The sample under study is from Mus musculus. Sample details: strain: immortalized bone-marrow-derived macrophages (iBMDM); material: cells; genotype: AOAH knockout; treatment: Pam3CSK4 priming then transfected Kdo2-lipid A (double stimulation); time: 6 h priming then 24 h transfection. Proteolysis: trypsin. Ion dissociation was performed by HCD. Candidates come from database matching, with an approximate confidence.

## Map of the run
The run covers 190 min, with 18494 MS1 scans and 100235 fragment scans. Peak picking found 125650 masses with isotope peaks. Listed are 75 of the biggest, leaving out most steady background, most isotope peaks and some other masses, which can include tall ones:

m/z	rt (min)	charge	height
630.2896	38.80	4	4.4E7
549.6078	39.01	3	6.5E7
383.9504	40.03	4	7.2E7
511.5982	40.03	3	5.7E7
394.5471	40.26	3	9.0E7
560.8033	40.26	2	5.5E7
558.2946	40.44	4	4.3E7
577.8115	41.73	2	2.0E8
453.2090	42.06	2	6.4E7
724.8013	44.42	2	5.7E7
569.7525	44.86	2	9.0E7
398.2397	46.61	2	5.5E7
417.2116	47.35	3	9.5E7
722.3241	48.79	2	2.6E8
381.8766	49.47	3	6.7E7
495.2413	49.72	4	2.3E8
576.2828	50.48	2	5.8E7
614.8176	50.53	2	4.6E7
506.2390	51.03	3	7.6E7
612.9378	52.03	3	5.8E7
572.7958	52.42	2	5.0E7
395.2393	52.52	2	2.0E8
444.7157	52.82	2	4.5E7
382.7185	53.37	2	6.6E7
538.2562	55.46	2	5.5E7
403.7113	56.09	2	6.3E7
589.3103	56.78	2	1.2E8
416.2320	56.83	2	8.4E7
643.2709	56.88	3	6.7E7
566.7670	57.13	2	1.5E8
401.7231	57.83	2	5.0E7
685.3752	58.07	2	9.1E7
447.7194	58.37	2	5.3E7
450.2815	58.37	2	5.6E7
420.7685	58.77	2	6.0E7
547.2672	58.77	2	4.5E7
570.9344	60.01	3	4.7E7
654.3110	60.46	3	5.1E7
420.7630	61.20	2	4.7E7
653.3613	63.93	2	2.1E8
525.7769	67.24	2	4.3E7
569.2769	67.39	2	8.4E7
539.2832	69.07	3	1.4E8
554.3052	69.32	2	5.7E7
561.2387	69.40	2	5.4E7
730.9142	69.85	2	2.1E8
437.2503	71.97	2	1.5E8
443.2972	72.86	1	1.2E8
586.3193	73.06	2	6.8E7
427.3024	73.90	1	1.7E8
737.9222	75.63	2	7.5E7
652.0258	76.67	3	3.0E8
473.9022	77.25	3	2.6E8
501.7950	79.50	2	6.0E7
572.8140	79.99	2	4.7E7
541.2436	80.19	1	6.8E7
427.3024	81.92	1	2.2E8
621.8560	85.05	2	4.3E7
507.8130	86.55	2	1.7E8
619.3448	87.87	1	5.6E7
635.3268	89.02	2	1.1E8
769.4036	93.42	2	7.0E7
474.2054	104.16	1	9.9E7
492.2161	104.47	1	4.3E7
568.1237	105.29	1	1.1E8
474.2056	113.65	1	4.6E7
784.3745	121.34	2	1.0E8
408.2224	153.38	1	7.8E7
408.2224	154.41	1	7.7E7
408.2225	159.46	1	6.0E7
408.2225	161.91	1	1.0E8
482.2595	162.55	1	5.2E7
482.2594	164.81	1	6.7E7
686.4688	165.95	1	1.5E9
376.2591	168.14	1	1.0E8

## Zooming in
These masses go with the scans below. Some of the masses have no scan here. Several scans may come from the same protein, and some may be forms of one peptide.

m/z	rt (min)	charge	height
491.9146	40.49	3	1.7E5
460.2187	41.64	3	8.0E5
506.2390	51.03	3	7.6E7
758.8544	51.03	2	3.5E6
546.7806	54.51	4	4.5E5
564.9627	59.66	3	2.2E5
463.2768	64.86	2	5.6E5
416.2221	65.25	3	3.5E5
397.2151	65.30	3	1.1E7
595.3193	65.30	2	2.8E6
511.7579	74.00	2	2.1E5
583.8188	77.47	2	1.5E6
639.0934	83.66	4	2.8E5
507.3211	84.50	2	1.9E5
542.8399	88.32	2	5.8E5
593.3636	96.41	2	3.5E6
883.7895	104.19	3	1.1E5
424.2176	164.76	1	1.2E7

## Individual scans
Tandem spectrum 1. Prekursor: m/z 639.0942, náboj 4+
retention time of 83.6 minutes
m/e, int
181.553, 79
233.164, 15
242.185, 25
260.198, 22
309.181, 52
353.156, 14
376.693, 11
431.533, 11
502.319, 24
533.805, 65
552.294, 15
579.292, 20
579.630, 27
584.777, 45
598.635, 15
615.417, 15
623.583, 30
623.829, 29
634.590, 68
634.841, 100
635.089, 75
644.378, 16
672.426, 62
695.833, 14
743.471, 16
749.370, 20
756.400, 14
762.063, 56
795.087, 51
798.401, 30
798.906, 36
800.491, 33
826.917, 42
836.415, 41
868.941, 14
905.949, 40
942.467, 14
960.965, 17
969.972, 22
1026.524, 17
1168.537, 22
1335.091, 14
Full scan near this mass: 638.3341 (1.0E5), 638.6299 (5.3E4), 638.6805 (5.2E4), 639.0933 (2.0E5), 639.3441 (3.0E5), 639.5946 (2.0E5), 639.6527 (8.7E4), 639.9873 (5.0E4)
Assigned peaks: no ion series assigned
Hits: no peptide assigned

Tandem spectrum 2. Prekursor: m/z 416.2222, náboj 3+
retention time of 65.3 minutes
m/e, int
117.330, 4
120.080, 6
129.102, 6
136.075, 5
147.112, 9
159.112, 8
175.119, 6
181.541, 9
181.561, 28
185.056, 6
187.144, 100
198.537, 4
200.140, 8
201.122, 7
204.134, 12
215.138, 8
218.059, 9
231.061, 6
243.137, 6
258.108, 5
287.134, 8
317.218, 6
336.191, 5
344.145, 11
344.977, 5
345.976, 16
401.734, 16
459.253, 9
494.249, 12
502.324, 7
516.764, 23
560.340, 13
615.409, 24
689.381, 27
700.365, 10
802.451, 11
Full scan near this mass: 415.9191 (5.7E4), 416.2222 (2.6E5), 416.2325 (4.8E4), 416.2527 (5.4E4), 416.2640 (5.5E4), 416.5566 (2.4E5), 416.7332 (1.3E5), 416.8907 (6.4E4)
Assigned peaks: no ion series assigned
Hits: no peptide assigned

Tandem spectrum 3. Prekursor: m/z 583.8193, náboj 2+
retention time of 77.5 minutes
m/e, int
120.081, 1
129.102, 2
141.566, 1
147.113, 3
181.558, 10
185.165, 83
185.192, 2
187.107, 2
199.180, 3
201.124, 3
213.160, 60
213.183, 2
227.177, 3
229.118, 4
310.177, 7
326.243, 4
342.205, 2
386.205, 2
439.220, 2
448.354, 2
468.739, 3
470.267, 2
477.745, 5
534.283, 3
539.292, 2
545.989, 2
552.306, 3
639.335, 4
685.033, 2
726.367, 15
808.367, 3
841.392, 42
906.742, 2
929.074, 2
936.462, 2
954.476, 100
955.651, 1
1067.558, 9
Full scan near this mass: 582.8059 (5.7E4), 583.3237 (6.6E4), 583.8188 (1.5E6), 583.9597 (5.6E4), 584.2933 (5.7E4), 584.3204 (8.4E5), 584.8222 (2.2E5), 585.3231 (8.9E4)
Assigned peaks:
y1-H2O: 129.102
y1: 147.113
a2: 185.165
int(LL-CO): 199.180
int(SL): 201.124
b2: 213.160
int(LL): 227.177
int(LD): 229.118
y2: 310.177
b3: 326.243
int(LLD): 342.205
y3: 439.220
y8-H2O^2+: 468.739
y8^2+: 477.745
y9^2+: 534.283
y4: 552.306
y5: 639.335
y6: 726.367
y7: 841.392
y8-H2O: 936.462
y8: 954.476
y9: 1067.558
Hits:
1. VLLDSSLEYK (0.99)
Source protein: T-complex protein 1 subunit gamma (Cct3, P80318)

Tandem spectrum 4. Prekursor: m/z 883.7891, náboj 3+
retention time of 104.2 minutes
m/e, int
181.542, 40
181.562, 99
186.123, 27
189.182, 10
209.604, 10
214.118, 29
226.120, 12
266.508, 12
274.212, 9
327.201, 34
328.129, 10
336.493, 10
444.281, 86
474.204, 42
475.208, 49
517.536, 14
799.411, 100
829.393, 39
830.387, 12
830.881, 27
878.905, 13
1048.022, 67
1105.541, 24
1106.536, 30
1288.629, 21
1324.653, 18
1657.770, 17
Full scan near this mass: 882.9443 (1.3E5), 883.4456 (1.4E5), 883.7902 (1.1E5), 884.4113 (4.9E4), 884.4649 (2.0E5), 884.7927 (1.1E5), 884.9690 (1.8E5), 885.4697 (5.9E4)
Assigned peaks:
a2: 186.123
b2: 214.118
b3: 327.201
y17^2+: 829.393
y21^2+: 1048.022
y22^2+: 1105.541
y17: 1657.770
Hits:
1. NVLLDPQLVPGGGASEM[Dioxidation]AVAHALTEK (0.35)
Source protein: T-complex protein 1 subunit gamma (Cct3, P80318), if the peptide is right

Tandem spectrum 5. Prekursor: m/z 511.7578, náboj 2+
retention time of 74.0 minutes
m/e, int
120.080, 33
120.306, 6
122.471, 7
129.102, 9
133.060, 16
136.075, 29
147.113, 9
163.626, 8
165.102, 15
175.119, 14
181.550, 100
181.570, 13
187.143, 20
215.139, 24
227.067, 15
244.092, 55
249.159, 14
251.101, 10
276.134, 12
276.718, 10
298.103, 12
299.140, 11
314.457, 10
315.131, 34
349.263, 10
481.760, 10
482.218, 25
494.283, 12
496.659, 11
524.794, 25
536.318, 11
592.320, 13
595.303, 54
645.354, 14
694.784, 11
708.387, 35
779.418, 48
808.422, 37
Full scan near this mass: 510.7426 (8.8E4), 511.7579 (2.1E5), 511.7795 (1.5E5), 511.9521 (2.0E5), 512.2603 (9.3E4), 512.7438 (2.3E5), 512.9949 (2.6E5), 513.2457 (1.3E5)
Assigned peaks:
immonium F: 120.080
y1: 175.119
b2-NH3: 227.067
b2: 244.092
b3-NH3: 298.103
b3: 315.131
y3: 482.218
y4: 595.303
y5: 708.387
y6: 779.418
Hits:
1. DQAIIFC[Carbamidomethyl]R (0.99)
Source protein: ATP-dependent RNA helicase DDX1 (Ddx1, Q91VR5)

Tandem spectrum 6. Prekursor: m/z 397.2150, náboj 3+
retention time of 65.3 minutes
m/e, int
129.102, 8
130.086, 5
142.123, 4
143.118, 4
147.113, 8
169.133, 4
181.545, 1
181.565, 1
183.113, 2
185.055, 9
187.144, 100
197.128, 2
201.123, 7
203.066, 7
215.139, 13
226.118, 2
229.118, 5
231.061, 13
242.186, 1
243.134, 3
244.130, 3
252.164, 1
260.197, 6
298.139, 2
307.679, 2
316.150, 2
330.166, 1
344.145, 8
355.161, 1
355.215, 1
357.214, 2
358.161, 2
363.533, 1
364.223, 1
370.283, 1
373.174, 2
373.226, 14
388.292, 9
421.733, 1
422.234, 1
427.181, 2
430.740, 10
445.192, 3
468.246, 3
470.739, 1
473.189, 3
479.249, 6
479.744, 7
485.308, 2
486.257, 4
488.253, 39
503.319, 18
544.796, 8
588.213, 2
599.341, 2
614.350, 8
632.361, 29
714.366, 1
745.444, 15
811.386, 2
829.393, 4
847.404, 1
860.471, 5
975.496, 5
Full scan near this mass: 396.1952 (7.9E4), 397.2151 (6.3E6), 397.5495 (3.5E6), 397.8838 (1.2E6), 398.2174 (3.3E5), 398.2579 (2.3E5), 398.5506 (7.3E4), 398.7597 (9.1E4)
Assigned peaks:
y1-H2O: 129.102
y1-NH3: 130.086
y1: 147.113
a2: 187.144
b2-H2O: 197.128
int(ID-CO): 201.123
int(DD-CO): 203.066
b2: 215.139
int(ID): 229.118
int(DD): 231.061
y2-H2O: 242.186
int(LE): 243.134
int(DK): 244.130
y4^2+: 252.164
y2: 260.197
y5-H2O^2+: 307.679
b3: 330.166
int(IDD): 344.145
int(EDK-H2O): 355.161
int(DKL): 357.214
int(DLE): 358.161
y9^3+: 363.533
y6-H2O^2+: 364.223
y3-H2O: 370.283
int(EDK): 373.174
y6^2+: 373.226
y3: 388.292
y7-H2O^2+: 421.733
y7-H2O^2+ M+1: 422.234
b4-H2O: 427.181
y7^2+: 430.740
b4: 445.192
int(DDLE): 473.189
y8-H2O^2+: 479.249
y8-NH3^2+: 479.744
y4-H2O: 485.308
int(LEDK): 486.257
y8^2+: 488.253
y4: 503.319
y9^2+: 544.796
y5-H2O: 614.350
y5: 632.361
y6: 745.444
y7: 860.471
y8: 975.496
Hits:
1. TIDDLEDKLK (0.99)
Source protein: Isoform 2 of Tropomyosin alpha-3 chain (Tpm3, P21107-2) (or a close relative)

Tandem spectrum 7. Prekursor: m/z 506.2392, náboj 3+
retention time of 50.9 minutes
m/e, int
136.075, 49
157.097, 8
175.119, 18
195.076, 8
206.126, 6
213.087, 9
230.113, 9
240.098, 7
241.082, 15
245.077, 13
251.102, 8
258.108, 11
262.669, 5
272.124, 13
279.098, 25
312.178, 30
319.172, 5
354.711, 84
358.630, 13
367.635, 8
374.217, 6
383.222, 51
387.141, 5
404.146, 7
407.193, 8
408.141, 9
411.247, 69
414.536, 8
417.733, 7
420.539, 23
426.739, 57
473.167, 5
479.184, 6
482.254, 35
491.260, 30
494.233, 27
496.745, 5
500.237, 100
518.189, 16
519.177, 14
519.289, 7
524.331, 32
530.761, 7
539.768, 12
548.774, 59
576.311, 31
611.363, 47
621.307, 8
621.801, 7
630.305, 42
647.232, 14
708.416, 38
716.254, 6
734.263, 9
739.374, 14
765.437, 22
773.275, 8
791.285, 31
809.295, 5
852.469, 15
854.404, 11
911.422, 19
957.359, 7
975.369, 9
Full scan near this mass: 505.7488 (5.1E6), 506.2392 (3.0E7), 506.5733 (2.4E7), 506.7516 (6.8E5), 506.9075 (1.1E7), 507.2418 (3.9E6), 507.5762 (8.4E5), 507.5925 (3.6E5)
Assigned peaks:
immonium Y: 136.075
y1: 175.119
y3^2+: 206.126
a2: 230.113
b2-H2O: 240.098
b2-NH3: 241.082
int(DE): 245.077
int(YD-CO): 251.102
b2: 258.108
y4^2+: 262.669
int(YD): 279.098
y2: 312.178
y6^2+: 354.711
y7-H2O^2+: 374.217
y7^2+: 383.222
b3-NH3: 404.146
int(EYD): 408.141
y3: 411.247
y8-H2O^2+: 417.733
y11^3+: 420.539
y8^2+: 426.739
y9-H2O^2+: 482.254
y9^2+: 491.260
prec-H2O^3+: 500.237
b4-H2O: 518.189
b4-NH3: 519.177
y4: 524.331
y10-H2O^2+: 539.768
y10^2+: 548.774
y5: 611.363
y11^2+: 630.305
b5-H2O: 647.232
y6: 708.416
b6-H2O: 734.263
y7: 765.437
b7-H2O: 791.285
b7: 809.295
y8: 852.469
b9-H2O: 975.369
Hits:
1. QEYDESGPSIVHR (0.99)
Source protein: Actin, cytoplasmic 1 (Actb, P60710) (or a close relative)
Further peaks fit a co-eluting peptide: VGDYGSLSGR (2+), giving b2 157.097, b3 272.124, y3 319.172, y5 519.289, y6 576.311, y7 739.374, y8 854.404, y9 911.422

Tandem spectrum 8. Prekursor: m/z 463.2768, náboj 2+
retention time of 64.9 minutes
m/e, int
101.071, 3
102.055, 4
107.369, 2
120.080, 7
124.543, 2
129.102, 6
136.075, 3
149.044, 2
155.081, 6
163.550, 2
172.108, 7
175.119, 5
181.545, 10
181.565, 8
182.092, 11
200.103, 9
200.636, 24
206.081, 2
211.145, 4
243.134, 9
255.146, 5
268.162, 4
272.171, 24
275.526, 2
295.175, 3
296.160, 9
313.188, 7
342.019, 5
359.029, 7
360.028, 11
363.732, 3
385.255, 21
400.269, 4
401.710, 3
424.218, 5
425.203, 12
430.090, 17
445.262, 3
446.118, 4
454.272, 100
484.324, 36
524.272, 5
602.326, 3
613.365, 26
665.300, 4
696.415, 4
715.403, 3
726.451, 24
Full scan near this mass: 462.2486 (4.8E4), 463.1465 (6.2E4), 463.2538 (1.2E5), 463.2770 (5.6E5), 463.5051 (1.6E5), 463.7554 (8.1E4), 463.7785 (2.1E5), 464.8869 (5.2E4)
Assigned peaks:
a1: 101.071
immonium E: 102.055
a2: 172.108
y1: 175.119
b2-H2O: 182.092
b2: 200.103
int(IP): 211.145
int(LE): 243.134
y2-NH3: 255.146
y2: 272.171
b3-H2O: 295.175
b3-NH3: 296.160
b3: 313.188
y6^2+: 363.732
y3: 385.255
b4-H2O: 424.218
b4-NH3: 425.203
prec-H2O^2+: 454.272
y4: 484.324
b5-NH3: 524.272
y5: 613.365
y6: 726.451
Hits:
1. QALEVIPR (0.99)
Source protein: T-complex protein 1 subunit gamma (Cct3, P80318)

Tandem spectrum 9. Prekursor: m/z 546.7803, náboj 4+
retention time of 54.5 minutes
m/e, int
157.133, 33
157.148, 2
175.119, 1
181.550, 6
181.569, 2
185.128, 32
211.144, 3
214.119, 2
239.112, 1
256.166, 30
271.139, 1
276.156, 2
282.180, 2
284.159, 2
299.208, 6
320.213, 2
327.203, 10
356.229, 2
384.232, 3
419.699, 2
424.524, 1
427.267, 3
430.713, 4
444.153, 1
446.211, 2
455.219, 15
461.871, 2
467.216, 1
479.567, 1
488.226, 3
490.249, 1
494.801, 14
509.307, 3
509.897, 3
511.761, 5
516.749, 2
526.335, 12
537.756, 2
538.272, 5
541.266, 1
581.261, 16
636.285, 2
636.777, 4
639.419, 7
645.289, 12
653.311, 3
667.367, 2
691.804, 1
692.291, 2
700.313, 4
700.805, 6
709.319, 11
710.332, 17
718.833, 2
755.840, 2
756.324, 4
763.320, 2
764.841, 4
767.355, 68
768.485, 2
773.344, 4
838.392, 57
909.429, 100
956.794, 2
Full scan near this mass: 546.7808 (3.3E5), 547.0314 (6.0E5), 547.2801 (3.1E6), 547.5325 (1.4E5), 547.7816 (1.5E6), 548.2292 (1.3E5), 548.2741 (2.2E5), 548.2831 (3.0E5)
Assigned peaks:
y1: 175.119
b2-NH3: 282.180
b2: 299.208
b5^2+: 320.213
b3: 427.267
y7^2+: 430.713
y8^2+: 488.226
b4-NH3: 509.307
b4: 526.335
y10^2+: 581.261
y11-H2O^2+: 636.285
y11-NH3^2+: 636.777
b5: 639.419
y11^2+: 645.289
y12-H2O^2+: 700.313
y12-NH3^2+: 700.805
y12^2+: 709.319
y13-NH3^2+: 764.841
y13^2+: 773.344
Hits:
1. [Carbamidomethyl]-KIQVLQQQADDAEERAER (0.40)
2. K[Carbamidomethyl]IQVLQQQADDAEERAER (0.30)
The peaks do not settle the modification site.
Source protein: Isoform 2 of Tropomyosin alpha-3 chain (Tpm3, P21107-2) (or a close relative), if the peptide is right

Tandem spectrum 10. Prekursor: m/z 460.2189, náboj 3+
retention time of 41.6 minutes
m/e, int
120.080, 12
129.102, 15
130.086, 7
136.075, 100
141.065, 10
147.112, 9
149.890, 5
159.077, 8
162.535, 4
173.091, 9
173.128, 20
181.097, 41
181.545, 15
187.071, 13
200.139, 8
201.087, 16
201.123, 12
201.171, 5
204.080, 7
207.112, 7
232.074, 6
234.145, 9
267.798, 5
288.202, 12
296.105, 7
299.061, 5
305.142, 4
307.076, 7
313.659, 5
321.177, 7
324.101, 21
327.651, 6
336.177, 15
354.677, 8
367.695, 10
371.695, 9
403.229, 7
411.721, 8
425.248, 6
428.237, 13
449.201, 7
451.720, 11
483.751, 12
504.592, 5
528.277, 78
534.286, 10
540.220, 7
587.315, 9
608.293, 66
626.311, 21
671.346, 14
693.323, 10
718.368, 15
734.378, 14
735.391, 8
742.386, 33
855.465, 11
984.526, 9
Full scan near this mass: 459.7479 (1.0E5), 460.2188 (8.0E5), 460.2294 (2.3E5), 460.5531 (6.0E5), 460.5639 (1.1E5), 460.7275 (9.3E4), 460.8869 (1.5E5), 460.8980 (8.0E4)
Assigned peaks:
y1-H2O: 129.102
y1-NH3: 130.086
immonium Y: 136.075
y1: 147.112
int(AE-CO): 173.091
int(AE): 201.087
int(C[Carbamidomethyl]A-CO): 204.080
int(C[Carbamidomethyl]A): 232.074
y2: 234.145
a2: 296.105
y3: 321.177
b2: 324.101
y6^2+: 336.177
y7^2+: 371.695
y8^2+: 428.237
y9-H2O^2+: 483.751
y10^2+: 528.277
y5: 534.286
y11^2+: 608.293
y6: 671.346
y7: 742.386
y8: 855.465
Hits:
1. YC[Carbamidomethyl]AEIAHNVSSK (0.99)
Source protein: Large ribosomal subunit protein eL32 (Rpl32, P62911)

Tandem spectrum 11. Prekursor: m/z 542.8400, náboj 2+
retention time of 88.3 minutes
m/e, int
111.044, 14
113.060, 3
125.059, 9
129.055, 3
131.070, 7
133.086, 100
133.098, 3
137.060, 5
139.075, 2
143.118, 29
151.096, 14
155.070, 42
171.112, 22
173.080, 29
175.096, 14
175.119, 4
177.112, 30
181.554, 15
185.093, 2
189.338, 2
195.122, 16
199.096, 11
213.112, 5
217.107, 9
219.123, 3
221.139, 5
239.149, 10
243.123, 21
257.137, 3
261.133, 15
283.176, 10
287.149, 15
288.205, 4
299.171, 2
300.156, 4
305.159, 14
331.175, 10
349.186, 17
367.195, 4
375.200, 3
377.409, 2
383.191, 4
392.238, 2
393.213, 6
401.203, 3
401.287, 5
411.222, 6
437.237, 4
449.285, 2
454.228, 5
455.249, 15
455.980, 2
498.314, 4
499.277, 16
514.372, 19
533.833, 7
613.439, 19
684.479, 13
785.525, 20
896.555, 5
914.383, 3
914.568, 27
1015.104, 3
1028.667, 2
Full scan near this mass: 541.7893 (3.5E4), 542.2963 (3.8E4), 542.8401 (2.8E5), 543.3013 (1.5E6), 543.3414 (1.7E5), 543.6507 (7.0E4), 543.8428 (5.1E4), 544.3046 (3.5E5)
Assigned peaks:
a2: 143.118
b2: 171.112
y1: 175.119
y2: 288.205
b3: 300.156
b4-H2O: 383.191
b4: 401.203
y3: 401.287
b5-H2O: 454.228
y9-H2O^2+: 498.314
y4: 514.372
prec-H2O^2+: 533.833
y5: 613.439
y6: 684.479
y7: 785.525
y8-H2O: 896.555
y8: 914.568
Hits:
1. AVETAVLLLR (0.99)
Source protein: T-complex protein 1 subunit gamma (Cct3, P80318)

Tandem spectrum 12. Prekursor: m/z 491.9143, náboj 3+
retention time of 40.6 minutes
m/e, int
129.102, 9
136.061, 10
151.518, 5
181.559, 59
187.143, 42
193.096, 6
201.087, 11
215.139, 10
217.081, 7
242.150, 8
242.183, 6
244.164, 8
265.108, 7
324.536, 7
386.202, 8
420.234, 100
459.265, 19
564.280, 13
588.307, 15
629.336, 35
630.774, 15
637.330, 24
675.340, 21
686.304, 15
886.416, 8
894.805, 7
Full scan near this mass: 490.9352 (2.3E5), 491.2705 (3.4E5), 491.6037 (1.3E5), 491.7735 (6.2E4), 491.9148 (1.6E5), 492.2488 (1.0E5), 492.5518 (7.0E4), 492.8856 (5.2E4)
Assigned peaks:
b2: 201.087
y7-NH3^2+: 386.202
y4: 459.265
y5: 588.307
y11^2+: 637.330
y6: 675.340
b6: 686.304
b8: 886.416
Hits:
1. AEERAELSEGQVR (0.90)
Source protein: a variant or close relative of Isoform 2 of Tropomyosin alpha-3 chain (Tpm3, P21107-2)

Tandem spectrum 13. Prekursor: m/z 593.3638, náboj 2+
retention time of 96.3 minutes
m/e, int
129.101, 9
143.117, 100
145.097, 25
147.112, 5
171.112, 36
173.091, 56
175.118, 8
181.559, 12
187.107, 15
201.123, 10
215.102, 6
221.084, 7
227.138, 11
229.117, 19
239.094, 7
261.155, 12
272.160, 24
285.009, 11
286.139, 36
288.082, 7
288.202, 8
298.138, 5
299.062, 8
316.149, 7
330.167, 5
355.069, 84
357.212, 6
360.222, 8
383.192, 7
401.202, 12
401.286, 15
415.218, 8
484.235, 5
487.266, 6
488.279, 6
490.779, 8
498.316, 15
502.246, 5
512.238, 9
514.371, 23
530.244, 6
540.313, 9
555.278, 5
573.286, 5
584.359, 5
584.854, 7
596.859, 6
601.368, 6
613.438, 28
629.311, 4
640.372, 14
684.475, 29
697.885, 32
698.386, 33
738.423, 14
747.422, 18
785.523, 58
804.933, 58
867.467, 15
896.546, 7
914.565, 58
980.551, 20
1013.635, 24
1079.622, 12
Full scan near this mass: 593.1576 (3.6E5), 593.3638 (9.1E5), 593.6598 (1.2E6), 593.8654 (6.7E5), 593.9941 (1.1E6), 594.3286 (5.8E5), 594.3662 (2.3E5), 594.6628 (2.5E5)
Against scan 11, the neutral mass is about 101.05 Da heavier. Recurring here: that scan's y1, y2, y3, y4, y5, y6, y7 and y8. Moved by the same mass: scan 11's b2 to 272.160 (b3 here), b3 to 401.202 (b4 here), b4 to 502.246 (b5 here).
Assigned peaks:
a2: 145.097
b2: 173.091
y1: 175.118
b3: 272.160
y2: 288.202
int(VET): 330.167
b4-H2O: 383.192
b4: 401.202
y3: 401.286
b5-H2O: 484.235
y9-H2O^2+: 498.316
b5: 502.246
y4: 514.371
b6-H2O: 555.278
b6: 573.286
prec-H2O^2+: 584.359
prec-NH3^2+: 584.854
y5: 613.438
y6: 684.475
y7: 785.523
y8-H2O: 896.546
y8: 914.565
y9: 1013.635
Hits:
1. TAVETAVLLLR (0.99)
Source protein: T-complex protein 1 subunit gamma (Cct3, P80318)
Further peaks fit a co-eluting peptide: GLDVDSLVIEHIQVNK (3+), giving y1 147.112, b2 171.112, y2 261.155, b3 286.139, y3 360.222, y4 488.279, y5 601.368, y6 738.423, y7 867.467, y8 980.551, y9 1079.622

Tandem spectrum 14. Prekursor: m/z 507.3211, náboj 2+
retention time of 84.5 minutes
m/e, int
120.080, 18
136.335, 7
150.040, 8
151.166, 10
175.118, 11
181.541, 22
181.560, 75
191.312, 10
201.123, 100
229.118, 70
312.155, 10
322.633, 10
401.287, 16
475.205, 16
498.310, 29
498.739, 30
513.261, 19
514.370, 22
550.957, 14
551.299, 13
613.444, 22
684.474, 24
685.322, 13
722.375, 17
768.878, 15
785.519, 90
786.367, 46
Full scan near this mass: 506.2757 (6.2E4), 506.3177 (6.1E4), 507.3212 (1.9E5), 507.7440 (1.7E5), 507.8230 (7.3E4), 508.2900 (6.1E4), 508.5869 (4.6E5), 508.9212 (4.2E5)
Relative to scan 11, this peptide measures about 71.04 Da lighter. Recurring here: scan 11's y1, y3, y4, y5, y6 and y7. Moved by the same mass: scan 11's b3 to 229.118 (b2 here).
Assigned peaks:
y1: 175.118
a2: 201.123
b2: 229.118
b3-H2O: 312.155
y3: 401.287
prec-H2O^2+: 498.310
y4: 514.370
y5: 613.444
y6: 684.474
y7: 785.519
Hits:
1. VETAVLLLR (0.99)
Source protein: T-complex protein 1 subunit gamma (Cct3, P80318)

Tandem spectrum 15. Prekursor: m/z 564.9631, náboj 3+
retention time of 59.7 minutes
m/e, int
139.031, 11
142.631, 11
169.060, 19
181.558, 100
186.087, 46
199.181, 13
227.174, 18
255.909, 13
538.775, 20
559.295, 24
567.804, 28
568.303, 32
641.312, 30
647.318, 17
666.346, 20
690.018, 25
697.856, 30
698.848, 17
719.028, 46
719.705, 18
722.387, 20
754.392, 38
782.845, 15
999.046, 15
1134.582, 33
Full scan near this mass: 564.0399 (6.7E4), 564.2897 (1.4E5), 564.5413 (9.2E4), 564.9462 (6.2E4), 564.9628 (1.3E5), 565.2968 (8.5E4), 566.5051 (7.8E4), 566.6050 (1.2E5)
Assigned peaks:
b2-NH3: 169.060
b2: 186.087
b5: 559.295
y10^2+: 567.804
y10^2+ M+1: 568.303
y11^2+: 641.312
y12^2+: 697.856
y13^2+: 754.392
y10: 1134.582
Hits:
1. GQILM[Oxidation]PNIGYGSNK[Carbamidomethyl]K (0.30)
2. GQILM[Oxidation]PNIGYGSNKK[Carbamidomethyl] (0.05)
The peaks do not settle the modification site.
Source protein: Large ribosomal subunit protein eL32 (Rpl32, P62911), if the peptide is right

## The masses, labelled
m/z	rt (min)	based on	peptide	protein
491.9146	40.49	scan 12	AEERAELSEGQVR	a variant or close relative of Tpm3
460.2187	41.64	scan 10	YC[Carbamidomethyl]AEIAHNVSSK	Rpl32
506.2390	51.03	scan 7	QEYDESGPSIVHR	Actb (or a close relative)
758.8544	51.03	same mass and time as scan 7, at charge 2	QEYDESGPSIVHR	Actb (or a close relative)
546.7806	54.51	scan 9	[Carbamidomethyl]-KIQVLQQQADDAEERAER (only a guess)	Tpm3 (or a close relative), if the peptide is right
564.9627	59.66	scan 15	GQILM[Oxidation]PNIGYGSNK[Carbamidomethyl]K (only a guess)	Rpl32, if the peptide is right
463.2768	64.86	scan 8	QALEVIPR	Cct3
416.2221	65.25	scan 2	unlabelled	-
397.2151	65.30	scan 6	TIDDLEDKLK	Tpm3 (or a close relative)
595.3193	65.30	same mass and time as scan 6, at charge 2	TIDDLEDKLK	Tpm3 (or a close relative)
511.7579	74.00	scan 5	DQAIIFC[Carbamidomethyl]R	Ddx1
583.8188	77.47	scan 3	VLLDSSLEYK	Cct3
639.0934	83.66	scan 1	unlabelled	-
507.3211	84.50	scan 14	VETAVLLLR	Cct3
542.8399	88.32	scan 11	AVETAVLLLR	Cct3
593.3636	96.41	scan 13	TAVETAVLLLR	Cct3
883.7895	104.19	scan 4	NVLLDPQLVPGGGASEM[Dioxidation]AVAHALTEK (only a guess)	Cct3, if the peptide is right
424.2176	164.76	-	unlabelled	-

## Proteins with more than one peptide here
- Scans 3, 8, 11, 13 and 14: 5 peptides of T-complex protein 1 subunit gamma (Cct3, P80318). These scans cover residues 239-248, 442-449 and 508-518 of its 545 residues. Scan 4 may belong here too.
- Scans 6 and 12: 2 peptides of Isoform 2 of Tropomyosin alpha-3 chain (Tpm3, P21107-2) or of its close relatives. Scan 9 may belong here too.